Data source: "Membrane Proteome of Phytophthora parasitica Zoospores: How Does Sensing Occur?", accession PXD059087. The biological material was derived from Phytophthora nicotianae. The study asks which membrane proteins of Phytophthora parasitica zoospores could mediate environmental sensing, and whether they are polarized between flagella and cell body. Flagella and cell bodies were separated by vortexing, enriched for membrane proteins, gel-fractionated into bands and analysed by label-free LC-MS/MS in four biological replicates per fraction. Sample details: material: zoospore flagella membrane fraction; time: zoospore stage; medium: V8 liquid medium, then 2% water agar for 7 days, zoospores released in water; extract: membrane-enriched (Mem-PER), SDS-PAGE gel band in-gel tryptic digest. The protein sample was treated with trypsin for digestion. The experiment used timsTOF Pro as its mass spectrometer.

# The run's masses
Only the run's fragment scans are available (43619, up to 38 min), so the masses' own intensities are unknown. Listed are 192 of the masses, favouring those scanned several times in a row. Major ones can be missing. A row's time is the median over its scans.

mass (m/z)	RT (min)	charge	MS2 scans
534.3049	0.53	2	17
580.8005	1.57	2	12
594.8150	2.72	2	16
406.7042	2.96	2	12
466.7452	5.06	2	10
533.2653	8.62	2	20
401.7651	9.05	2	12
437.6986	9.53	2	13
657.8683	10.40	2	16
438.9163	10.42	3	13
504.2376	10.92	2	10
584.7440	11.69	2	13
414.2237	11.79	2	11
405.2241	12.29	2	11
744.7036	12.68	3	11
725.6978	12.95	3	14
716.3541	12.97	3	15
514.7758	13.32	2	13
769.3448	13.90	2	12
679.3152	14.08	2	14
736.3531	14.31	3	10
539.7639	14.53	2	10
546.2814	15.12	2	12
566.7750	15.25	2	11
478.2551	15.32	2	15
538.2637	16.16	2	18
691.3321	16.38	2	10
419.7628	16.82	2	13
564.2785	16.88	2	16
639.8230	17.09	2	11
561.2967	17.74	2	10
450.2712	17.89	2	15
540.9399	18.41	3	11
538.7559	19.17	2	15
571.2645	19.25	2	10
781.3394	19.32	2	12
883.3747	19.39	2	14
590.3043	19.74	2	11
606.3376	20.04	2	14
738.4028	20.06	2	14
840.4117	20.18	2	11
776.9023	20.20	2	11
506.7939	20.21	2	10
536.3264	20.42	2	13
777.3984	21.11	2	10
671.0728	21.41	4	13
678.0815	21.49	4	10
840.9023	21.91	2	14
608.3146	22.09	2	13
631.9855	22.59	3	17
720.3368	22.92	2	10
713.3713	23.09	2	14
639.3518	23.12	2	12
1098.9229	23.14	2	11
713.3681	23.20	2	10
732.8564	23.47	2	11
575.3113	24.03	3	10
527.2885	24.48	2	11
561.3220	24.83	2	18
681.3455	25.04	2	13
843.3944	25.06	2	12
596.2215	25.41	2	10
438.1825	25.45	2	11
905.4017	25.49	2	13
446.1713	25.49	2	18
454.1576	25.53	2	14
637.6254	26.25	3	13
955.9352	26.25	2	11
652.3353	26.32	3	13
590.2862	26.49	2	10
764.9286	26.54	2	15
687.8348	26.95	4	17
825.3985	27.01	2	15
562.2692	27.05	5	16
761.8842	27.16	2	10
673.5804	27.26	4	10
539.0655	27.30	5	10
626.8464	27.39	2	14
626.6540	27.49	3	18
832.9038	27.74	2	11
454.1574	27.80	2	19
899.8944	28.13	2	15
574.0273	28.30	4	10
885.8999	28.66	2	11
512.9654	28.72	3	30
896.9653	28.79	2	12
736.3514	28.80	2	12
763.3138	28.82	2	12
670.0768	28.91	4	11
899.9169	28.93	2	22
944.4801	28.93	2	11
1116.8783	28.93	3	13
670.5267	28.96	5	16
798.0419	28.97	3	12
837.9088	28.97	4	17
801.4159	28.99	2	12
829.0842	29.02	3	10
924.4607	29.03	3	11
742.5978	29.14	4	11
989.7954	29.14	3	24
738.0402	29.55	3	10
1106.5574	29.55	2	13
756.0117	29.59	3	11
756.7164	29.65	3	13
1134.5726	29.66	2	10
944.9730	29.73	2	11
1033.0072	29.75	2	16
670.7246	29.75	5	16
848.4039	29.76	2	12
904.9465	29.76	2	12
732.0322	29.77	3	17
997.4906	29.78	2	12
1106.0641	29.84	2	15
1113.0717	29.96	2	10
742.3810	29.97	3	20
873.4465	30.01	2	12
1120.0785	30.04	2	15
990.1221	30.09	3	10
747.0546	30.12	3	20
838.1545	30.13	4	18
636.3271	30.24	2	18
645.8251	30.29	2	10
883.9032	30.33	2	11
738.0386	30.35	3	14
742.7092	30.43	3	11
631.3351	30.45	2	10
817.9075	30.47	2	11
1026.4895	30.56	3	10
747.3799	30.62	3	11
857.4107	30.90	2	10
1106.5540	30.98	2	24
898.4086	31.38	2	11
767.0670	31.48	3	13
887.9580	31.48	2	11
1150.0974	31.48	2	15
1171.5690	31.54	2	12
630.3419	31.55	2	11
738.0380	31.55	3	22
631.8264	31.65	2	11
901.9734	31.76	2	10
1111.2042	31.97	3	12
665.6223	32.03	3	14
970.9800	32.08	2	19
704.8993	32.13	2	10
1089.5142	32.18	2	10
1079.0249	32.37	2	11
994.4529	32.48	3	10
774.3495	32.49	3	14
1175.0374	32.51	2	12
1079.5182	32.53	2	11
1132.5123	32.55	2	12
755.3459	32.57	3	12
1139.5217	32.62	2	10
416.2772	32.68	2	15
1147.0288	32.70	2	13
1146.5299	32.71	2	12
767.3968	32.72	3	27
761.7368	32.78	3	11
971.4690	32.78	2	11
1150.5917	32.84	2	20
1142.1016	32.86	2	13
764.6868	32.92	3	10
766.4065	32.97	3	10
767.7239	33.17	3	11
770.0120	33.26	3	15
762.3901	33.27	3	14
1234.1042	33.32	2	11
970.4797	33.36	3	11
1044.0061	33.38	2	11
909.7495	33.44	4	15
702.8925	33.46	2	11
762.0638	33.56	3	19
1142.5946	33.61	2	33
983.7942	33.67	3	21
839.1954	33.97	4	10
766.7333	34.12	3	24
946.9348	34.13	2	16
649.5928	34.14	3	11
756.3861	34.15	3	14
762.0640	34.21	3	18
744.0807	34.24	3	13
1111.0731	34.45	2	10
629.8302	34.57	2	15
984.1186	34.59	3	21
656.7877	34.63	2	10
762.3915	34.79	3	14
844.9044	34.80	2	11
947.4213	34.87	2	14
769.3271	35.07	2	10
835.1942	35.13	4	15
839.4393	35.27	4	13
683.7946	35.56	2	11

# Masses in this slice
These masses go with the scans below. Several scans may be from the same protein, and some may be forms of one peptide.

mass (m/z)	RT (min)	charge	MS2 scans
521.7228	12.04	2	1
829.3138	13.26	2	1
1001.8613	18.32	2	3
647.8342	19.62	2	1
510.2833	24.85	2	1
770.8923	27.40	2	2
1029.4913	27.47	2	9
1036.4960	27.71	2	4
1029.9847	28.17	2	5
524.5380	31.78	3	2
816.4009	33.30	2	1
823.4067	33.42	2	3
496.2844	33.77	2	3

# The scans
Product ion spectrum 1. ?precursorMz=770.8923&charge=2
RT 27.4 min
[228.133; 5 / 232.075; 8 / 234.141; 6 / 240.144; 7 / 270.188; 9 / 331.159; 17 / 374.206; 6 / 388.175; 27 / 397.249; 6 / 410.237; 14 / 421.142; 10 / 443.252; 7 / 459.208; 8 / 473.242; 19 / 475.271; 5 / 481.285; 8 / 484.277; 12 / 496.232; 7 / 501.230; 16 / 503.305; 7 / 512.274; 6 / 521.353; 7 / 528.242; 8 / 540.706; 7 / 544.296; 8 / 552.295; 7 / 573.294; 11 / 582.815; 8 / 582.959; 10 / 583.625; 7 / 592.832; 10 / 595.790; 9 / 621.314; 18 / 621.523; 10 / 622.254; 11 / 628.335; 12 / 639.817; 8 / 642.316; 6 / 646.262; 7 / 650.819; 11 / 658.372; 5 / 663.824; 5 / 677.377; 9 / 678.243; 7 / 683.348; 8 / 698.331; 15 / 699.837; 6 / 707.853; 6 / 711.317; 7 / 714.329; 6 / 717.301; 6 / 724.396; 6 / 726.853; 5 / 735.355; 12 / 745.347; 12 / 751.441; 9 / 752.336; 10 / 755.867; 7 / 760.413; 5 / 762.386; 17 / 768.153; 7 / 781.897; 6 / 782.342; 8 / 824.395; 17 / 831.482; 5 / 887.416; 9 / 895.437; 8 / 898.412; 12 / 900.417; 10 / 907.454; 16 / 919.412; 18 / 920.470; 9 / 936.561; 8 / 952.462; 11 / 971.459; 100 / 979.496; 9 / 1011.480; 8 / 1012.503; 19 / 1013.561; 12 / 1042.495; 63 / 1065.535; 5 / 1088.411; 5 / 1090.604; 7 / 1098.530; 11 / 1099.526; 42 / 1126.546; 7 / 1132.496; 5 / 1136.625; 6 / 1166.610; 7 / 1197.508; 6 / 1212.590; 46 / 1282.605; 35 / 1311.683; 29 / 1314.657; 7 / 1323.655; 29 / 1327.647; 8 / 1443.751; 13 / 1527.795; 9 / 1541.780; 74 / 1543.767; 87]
Ranking:
#1 LTDLSLYNNC[+57.0215]ISK | 0.90
Protein: Dynein regulatory complex subunit 3 (L917_15596, W2KJ84)
Labelled peaks: 234.141 = y2, 621.314 = y5, 735.355 = y6, 898.412 = y7, 1011.480 = y8, 1098.530 = y9, 663.824 = y11++, 443.252 = b4, 920.470 = b8, 512.274 = b5-H2O, 762.386 = prec-NH3++

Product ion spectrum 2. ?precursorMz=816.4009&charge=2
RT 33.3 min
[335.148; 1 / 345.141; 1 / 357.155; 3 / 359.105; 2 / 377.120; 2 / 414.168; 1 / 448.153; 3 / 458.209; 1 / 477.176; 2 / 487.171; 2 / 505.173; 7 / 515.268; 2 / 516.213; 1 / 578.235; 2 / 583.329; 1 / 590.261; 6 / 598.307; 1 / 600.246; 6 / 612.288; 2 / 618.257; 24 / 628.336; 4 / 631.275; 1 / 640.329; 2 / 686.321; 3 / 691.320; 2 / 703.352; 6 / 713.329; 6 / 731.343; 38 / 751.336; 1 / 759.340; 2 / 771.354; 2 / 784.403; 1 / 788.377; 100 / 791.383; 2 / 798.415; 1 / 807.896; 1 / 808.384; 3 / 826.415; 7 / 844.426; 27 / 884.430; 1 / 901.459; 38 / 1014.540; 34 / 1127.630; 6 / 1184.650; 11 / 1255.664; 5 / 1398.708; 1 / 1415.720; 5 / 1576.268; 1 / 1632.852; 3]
Ranking:
#1 DTC[+57.0215]AGLLIPLNEC[+57.0215]R | 0.99
Protein: NADH dehydrogenase [ubiquinone] 1 beta subcomplex subunit 7 (AM587_10011083, W2I6G9)
Labelled peaks: 335.148 = y2, 578.235 = y4, 691.320 = y5, 788.377 = y6, 901.459 = y7, 1014.540 = y8, 1127.630 = y9, 1184.650 = y10, 1415.720 = y12, 377.120 = b3, 448.153 = b4, 505.173 = b5, 618.257 = b6, 731.343 = b7, 844.426 = b8, 771.354 = y6-NH3, 884.430 = y7-NH3, 1398.708 = y12-NH3, 359.105 = b3-H2O, 600.246 = b6-H2O, 713.329 = b7-H2O, 826.415 = b8-H2O, 477.176 = a5, 590.261 = a6, 807.896 = prec-NH3++

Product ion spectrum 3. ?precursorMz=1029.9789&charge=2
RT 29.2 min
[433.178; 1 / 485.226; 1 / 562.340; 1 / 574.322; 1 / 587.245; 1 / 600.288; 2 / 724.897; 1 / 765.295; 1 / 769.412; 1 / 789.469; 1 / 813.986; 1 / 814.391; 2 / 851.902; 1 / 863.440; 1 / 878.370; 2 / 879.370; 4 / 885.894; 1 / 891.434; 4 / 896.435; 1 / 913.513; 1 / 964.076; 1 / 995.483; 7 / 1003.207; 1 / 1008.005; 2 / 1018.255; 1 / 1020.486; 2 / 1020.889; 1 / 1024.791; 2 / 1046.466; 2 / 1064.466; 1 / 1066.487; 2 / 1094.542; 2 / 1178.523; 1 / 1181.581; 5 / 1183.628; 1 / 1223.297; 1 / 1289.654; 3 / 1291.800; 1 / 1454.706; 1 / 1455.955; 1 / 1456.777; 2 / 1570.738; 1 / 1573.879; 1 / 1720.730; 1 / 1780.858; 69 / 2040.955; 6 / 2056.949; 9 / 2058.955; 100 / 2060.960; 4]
Ranking:
#1 N[+0.9840]YPGTAC[+57.0215]ISVNNYGDVVSK | 0.85
#2 another sequence or form | 0.15
Protein: Tenascin-X (AM587_10013339, W2J8M9)
Labelled peaks: 995.483 = y9, 1094.542 = y10, 1181.581 = y11, 1454.706 = y13, 1780.858 = y17, 433.178 = b4, 765.295 = b7, 878.370 = b8, 1064.466 = b10, 1178.523 = b11, 863.440 = y8-H2O, 587.245 = b6-H2O, 1046.466 = b10-H2O, 2058.955 = prec

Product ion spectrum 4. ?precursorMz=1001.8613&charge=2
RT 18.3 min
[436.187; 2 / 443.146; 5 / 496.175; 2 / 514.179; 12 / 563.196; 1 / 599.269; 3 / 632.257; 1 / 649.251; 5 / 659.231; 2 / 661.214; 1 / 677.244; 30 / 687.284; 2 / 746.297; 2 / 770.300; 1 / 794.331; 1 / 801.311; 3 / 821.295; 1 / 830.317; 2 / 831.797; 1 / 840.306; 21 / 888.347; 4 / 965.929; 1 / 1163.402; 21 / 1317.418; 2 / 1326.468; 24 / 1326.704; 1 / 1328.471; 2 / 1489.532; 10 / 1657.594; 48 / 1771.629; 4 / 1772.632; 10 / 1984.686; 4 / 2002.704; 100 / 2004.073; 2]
Ranking:
#1 DDDPAYYC[+57.0215]DSDSYC[+57.0215]EK | 0.99
Protein: Tenascin-X (AM587_10013339, W2J8M9)
Labelled peaks: 436.187 = y3, 801.311 = y6, 888.347 = y7, 1163.402 = y9, 1326.468 = y10, 1489.532 = y11, 1772.632 = y14, 443.146 = b4, 514.179 = b5, 677.244 = b6, 840.306 = b7, 1317.418 = b11, 496.175 = b5-H2O, 659.231 = b6-H2O, 649.251 = a6, 2002.704 = prec

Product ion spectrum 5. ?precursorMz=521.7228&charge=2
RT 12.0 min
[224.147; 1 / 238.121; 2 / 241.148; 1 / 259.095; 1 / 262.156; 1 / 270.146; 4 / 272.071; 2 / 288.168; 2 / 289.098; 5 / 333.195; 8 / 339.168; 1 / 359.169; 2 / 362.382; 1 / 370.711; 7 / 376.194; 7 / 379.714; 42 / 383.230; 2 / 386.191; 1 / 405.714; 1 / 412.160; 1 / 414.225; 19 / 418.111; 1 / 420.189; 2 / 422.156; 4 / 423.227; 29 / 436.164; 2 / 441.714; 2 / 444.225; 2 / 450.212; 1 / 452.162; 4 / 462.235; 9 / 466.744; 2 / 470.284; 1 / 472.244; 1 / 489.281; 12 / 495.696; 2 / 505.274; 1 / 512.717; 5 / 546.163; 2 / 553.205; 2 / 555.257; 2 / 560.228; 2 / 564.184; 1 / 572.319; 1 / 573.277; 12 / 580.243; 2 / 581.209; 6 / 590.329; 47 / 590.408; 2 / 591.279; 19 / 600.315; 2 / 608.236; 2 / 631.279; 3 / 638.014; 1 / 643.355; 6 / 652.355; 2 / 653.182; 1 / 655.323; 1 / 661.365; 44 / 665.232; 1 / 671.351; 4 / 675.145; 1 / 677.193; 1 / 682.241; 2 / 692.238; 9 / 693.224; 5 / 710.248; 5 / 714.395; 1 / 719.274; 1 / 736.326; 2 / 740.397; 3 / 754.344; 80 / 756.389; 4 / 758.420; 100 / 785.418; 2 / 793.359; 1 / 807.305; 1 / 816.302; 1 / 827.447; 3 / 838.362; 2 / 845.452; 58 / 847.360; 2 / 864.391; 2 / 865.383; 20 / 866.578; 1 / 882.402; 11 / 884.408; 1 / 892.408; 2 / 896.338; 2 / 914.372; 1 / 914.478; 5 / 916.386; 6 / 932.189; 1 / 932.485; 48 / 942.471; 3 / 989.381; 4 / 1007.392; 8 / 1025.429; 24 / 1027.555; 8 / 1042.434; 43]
Ranking:
#1 C[+57.0215]QYEEWK | 0.99
Protein: NADH dehydrogenase [ubiquinone] 1 beta subcomplex subunit 7 (AM587_10011083, W2I6G9)
Labelled peaks: 333.195 = y2, 462.235 = y3, 591.279 = y4, 754.344 = y5, 882.402 = y6, 289.098 = b2, 452.162 = b3, 581.209 = b4, 710.248 = b5, 896.338 = b6, 444.225 = y3-H2O, 736.326 = y5-H2O, 864.391 = y6-H2O, 865.383 = y6-NH3, 272.071 = b2-NH3, 564.184 = b4-NH3, 692.238 = b5-H2O, 693.224 = b5-NH3, 512.717 = prec-H2O++, 1042.434 = prec, 422.156 = int(YEE), 608.236 = int(YEEW)

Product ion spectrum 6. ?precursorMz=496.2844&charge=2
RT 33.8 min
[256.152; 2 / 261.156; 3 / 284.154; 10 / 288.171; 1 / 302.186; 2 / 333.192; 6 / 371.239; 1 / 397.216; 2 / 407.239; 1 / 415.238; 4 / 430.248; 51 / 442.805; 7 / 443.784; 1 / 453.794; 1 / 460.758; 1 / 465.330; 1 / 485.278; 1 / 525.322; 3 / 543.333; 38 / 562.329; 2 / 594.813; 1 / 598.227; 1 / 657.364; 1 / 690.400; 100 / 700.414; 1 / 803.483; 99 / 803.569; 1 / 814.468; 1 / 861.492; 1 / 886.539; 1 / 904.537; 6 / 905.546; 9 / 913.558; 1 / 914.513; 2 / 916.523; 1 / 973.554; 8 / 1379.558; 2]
Ranking:
#1 STLFLPWK | 0.99
Protein: NADH dehydrogenase [ubiquinone] 1 beta subcomplex subunit 7 (AM587_10011083, W2I6G9)
Labelled peaks: 333.192 = y2, 430.248 = y3, 543.333 = y4, 690.400 = y5, 803.483 = y6, 904.537 = y7, 562.329 = b5, 525.322 = y4-H2O, 886.539 = y7-H2O

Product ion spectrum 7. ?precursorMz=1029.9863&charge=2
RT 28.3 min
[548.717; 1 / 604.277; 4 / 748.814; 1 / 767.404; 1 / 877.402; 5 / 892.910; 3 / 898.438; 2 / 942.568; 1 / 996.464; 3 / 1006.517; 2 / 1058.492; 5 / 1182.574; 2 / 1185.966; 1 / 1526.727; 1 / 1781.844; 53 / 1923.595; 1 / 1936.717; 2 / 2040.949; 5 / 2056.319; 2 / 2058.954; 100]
Ranking:
#1 NYPGTAC[+57.0215]ISVNN[+0.9840]YGDVVSK | 0.45
#2 NYPGTAC[+57.0215]ISVN[+0.9840]NYGDVVSK | 0.40
Positional isomers that this scan does not fully resolve.
Protein: Tenascin-X (AM587_10013339, W2J8M9)
Labelled peaks (first sequence): 767.404 = y7, 996.464 = y9, 1182.574 = y11, 1526.727 = y14, 1781.844 = y17, 604.277 = b6, 877.402 = b8, 2058.954 = prec

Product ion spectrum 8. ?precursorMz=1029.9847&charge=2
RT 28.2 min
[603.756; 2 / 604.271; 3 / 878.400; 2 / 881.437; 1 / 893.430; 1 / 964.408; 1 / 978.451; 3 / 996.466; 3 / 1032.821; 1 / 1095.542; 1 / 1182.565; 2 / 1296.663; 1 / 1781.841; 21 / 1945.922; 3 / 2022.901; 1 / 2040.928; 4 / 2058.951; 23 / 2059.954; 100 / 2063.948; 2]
Ranking:
#1 NYPGTAC[+57.0215]ISVN[+0.9840]NYGDVVSK | 0.85
#2 another sequence or form | 0.15
Protein: Tenascin-X (AM587_10013339, W2J8M9)
Labelled peaks: 881.437 = y8, 996.466 = y9, 1095.542 = y10, 1182.565 = y11, 1781.841 = y17, 604.271 = b6, 978.451 = y9-H2O, 2058.951 = prec

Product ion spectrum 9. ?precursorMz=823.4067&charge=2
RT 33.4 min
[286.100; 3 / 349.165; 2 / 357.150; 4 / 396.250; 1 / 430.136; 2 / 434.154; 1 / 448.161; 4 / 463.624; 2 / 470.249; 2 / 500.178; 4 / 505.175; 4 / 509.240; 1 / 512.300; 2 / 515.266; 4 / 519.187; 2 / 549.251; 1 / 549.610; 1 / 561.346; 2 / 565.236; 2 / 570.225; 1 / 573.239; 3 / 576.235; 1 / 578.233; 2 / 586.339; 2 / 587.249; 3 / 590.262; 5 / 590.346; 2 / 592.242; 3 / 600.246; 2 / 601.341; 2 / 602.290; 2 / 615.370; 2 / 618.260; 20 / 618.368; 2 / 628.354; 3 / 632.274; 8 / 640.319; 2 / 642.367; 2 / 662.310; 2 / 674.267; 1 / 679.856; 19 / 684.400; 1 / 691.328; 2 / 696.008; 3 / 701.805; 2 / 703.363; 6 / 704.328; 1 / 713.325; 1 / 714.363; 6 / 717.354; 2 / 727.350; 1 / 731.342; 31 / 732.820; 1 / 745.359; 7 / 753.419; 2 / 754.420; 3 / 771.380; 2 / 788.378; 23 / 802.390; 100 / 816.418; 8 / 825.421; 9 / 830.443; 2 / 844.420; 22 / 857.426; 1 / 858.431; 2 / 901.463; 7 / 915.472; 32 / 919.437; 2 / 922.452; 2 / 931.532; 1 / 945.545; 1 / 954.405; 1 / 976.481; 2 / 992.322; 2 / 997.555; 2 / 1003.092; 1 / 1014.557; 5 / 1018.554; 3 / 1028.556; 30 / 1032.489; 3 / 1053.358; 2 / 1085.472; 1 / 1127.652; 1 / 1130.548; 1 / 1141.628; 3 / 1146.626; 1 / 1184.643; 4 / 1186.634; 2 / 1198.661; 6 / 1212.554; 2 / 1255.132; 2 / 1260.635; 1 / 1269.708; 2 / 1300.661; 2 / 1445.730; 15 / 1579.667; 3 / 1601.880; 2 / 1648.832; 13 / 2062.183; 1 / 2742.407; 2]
Against scan 2, this peptide measures about 14.01 Da heavier. The peaks in common include that scan's b5, b6, b7 and b8. Moved by the same mass: that scan's y2 to 349.165, y4 to 592.242, y6 to 802.390, y7 to 915.472, y8 to 1028.556.
Ranking:
#1 DTC[+57.0215]AGLLIPLNEC[+57.0215]R[+14.0157] | 0.55
#2 DTC[+57.0215]AGLLIPLNE[+14.0157]C[+57.0215]R | 0.35
Positional isomers that this scan does not fully resolve.
Protein: NADH dehydrogenase [ubiquinone] 1 beta subcomplex subunit 7 (AM587_10011083, W2I6G9)
Labelled peaks (first sequence): 349.165 = y2, 592.242 = y4, 802.390 = y6, 915.472 = y7, 1028.556 = y8, 1141.628 = y9, 1198.661 = y10, 1269.708 = y11, 505.175 = b5, 618.260 = b6, 731.342 = b7, 844.420 = b8, 430.136 = b4-H2O, 600.246 = b6-H2O, 713.325 = b7-H2O, 590.262 = a6

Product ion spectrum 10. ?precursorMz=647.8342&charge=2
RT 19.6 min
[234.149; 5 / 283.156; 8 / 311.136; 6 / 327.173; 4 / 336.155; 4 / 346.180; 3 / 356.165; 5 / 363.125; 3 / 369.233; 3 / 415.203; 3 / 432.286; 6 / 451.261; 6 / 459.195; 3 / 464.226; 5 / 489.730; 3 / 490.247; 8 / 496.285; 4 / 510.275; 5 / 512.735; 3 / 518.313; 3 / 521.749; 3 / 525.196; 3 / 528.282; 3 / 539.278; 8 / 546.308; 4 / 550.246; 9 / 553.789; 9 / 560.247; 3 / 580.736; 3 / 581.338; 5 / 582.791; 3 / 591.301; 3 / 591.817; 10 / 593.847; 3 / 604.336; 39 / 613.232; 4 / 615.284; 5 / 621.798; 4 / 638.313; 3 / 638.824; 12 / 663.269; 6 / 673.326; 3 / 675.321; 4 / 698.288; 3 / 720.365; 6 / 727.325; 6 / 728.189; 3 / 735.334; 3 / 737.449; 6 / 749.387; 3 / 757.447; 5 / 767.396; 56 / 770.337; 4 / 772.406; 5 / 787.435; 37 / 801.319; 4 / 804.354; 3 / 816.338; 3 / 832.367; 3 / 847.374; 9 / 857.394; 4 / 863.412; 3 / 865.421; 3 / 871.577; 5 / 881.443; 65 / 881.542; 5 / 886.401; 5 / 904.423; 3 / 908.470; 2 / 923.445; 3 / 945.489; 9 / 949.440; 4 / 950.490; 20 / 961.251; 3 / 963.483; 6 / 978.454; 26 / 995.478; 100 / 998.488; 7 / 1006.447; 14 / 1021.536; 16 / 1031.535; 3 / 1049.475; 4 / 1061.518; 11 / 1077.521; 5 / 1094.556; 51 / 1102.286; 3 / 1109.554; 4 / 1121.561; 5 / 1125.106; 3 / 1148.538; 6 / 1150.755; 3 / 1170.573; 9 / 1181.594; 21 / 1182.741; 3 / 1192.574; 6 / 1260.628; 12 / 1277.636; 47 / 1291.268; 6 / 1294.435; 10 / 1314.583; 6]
Against scan 3, this peptide measures about 764.29 Da lighter. Recurring here: scan 3's y9, y10 and y11.
Ranking:
#1 ISVNNYGDVVSK | 0.99
Protein: Tenascin-X (AM587_10013339, W2J8M9)
Labelled peaks: 234.149 = y2, 432.286 = y4, 604.336 = y6, 767.396 = y7, 881.443 = y8, 995.478 = y9, 1094.556 = y10, 1181.594 = y11, 591.301 = y11++, 528.282 = b5, 1061.518 = b10, 1148.538 = b11, 749.387 = y7-H2O, 863.412 = y8-H2O, 978.454 = y9-NH3, 489.730 = y9-NH3++, 1077.521 = y10-NH3, 539.278 = y10-NH3++, 582.791 = y11-NH3++, 510.275 = b5-H2O, 673.326 = b6-H2O, 638.824 = prec-H2O++

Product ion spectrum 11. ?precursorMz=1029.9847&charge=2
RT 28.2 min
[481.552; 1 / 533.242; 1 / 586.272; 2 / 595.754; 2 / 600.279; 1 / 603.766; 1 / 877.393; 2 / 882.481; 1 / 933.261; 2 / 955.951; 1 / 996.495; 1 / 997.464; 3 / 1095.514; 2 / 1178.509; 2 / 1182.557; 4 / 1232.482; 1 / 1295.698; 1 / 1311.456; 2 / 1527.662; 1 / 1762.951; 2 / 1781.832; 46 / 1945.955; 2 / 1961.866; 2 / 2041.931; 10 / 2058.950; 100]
Ranking:
#1 NYPGTAC[+57.0215]ISVN[+0.9840]NYGDVVSK | 0.80
#2 NYPGTAC[+57.0215]ISVNN[+0.9840]YGDVVSK | 0.05
#3 another sequence or form | 0.15
Positional isomers that this scan does not fully resolve.
Protein: Tenascin-X (AM587_10013339, W2J8M9)
Labelled peaks (first sequence): 1095.514 = y10, 1182.557 = y11, 1781.832 = y17, 533.242 = b5, 877.393 = b8, 1178.509 = b11, 586.272 = b6-H2O, 600.279 = int(PGTAC[+57.0215]I)

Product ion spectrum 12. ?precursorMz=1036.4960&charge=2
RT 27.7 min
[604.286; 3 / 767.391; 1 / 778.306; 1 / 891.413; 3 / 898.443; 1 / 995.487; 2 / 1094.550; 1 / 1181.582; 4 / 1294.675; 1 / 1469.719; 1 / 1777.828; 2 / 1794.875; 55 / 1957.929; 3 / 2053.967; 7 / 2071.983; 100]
Ranking:
#1 NYPGTAC[+71.0371]ISVNNYGDVVSK | 0.35
#2 another sequence or form | 0.65
Protein: Tenascin-X (AM587_10013339, W2J8M9), if the peptide is right
Labelled peaks: 767.391 = y7, 995.487 = y9, 1094.550 = y10, 1181.582 = y11, 1294.675 = y12, 1794.875 = y17, 1957.929 = y18, 778.306 = b7, 891.413 = b8, 1777.828 = y17-NH3, 2071.983 = prec

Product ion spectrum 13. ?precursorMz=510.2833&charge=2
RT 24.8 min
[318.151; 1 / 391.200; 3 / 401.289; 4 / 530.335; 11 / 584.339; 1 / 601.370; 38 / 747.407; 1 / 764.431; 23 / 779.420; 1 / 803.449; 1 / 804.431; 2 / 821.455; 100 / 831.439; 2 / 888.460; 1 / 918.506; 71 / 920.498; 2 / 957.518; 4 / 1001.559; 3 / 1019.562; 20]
Ranking:
#1 TPGYAELLR | 0.99
Protein: Peptidase M13 C-terminal domain-containing protein (L914_11594, W2N2K7)
Labelled peaks: 401.289 = y3, 530.335 = y4, 601.370 = y5, 764.431 = y6, 821.455 = y7, 918.506 = y8, 584.339 = y5-NH3, 747.407 = y6-NH3, 803.449 = y7-H2O, 804.431 = y7-NH3, 1019.562 = prec

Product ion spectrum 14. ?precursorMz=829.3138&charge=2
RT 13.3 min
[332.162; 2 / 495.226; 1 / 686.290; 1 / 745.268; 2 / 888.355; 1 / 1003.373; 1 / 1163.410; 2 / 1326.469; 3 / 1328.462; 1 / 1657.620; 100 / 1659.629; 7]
Compared with scan 4, this peptide measures about 345.10 Da lighter. The peaks in common include scan 4's y7, y9 and y10.
Ranking:
#1 PAYYC[+57.0215]DSDSYC[+57.0215]EK | 0.90
Protein: Tenascin-X (AM587_10013339, W2J8M9)
Labelled peaks: 686.290 = y5, 888.355 = y7, 1003.373 = y8, 1163.410 = y9, 1326.469 = y10, 745.268 = y11++, 332.162 = b3, 495.226 = b4, 1657.620 = prec

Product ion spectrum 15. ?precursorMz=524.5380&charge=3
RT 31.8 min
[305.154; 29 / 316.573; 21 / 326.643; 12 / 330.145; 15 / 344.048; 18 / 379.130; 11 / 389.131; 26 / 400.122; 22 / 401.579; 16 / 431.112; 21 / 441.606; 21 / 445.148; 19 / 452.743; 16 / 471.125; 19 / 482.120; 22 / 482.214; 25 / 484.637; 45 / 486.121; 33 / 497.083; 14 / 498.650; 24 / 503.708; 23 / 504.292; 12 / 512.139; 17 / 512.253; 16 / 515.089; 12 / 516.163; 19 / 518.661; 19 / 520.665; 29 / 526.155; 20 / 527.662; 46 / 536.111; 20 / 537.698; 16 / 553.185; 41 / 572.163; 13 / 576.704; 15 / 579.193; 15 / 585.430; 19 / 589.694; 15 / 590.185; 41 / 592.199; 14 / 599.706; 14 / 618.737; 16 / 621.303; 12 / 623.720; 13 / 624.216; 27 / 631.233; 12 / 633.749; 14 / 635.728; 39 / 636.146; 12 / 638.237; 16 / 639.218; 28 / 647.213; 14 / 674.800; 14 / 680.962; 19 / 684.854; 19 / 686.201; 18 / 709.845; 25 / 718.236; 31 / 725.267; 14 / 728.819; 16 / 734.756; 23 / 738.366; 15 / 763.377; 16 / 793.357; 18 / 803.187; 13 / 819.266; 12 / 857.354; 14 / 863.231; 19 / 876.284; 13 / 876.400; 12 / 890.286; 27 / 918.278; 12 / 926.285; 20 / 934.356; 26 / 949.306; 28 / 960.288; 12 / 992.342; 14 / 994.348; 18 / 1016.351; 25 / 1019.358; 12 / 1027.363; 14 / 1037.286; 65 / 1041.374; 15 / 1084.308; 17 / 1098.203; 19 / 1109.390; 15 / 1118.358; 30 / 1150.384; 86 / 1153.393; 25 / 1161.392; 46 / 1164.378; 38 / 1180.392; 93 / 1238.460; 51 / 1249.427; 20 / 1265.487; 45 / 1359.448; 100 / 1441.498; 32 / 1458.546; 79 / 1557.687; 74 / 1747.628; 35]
Ranking: not identified

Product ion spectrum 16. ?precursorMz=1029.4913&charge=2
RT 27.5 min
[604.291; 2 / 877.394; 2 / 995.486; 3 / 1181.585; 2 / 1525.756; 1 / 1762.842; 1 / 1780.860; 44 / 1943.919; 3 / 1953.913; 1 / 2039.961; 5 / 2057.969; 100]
Relative to scan 3, this peptide measures about 0.98 Da lighter. Shared peaks include scan 3's y9, y11 and y17. Shifted by that mass: scan 3's b8 to 877.394.
Ranking:
#1 NYPGTAC[+57.0215]ISVNNYGDVVSK | 0.90
Protein: Tenascin-X (AM587_10013339, W2J8M9)
Labelled peaks: 995.486 = y9, 1181.585 = y11, 1525.756 = y14, 1780.860 = y17, 1943.919 = y18, 877.394 = b8, 1762.842 = y17-H2O, 2057.969 = prec

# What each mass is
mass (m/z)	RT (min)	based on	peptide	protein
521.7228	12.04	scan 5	C[+57.0215]QYEEWK	NADH dehydrogenase [ubiquinone] 1 beta subcomplex subunit 7 (W2I6G9)
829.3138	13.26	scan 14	PAYYC[+57.0215]DSDSYC[+57.0215]EK	Tenascin-X (W2J8M9)
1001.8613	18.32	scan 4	DDDPAYYC[+57.0215]DSDSYC[+57.0215]EK	Tenascin-X (W2J8M9)
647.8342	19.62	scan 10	ISVNNYGDVVSK	Tenascin-X (W2J8M9)
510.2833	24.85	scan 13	TPGYAELLR	Peptidase M13 C-terminal domain-containing protein (W2N2K7)
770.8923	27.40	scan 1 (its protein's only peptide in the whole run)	LTDLSLYNNC[+57.0215]ISK	Dynein regulatory complex subunit 3 (W2KJ84) (rests on one peptide)
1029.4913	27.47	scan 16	NYPGTAC[+57.0215]ISVNNYGDVVSK	Tenascin-X (W2J8M9)
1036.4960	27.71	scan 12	NYPGTAC[+71.0371]ISVNNYGDVVSK (only a guess)	Tenascin-X (W2J8M9), if the peptide is right
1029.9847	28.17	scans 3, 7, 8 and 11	NYPGTAC[+57.0215]ISVN[+0.9840]NYGDVVSK	Tenascin-X (W2J8M9)
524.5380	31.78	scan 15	not assigned	-
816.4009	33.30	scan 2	DTC[+57.0215]AGLLIPLNEC[+57.0215]R	NADH dehydrogenase [ubiquinone] 1 beta subcomplex subunit 7 (W2I6G9)
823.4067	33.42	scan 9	DTC[+57.0215]AGLLIPLNEC[+57.0215]R[+14.0157] (site uncertain)	NADH dehydrogenase [ubiquinone] 1 beta subcomplex subunit 7 (W2I6G9)
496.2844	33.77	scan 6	STLFLPWK	NADH dehydrogenase [ubiquinone] 1 beta subcomplex subunit 7 (W2I6G9)

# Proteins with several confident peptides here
- Scans 2, 5, 6 and 9: 3 peptides of NADH dehydrogenase [ubiquinone] 1 beta subcomplex subunit 7 (AM587_10011083, W2I6G9). These scans cover residues 28-41, 43-50 and 61-67 of its 77 residues.
- Scans 3, 4, 7, 8, 10, 11, 14 and 16: 4 peptides of Tenascin-X (AM587_10013339, W2J8M9). These scans cover residues 21-55 of its 407 residues. Scan 12 may belong here too.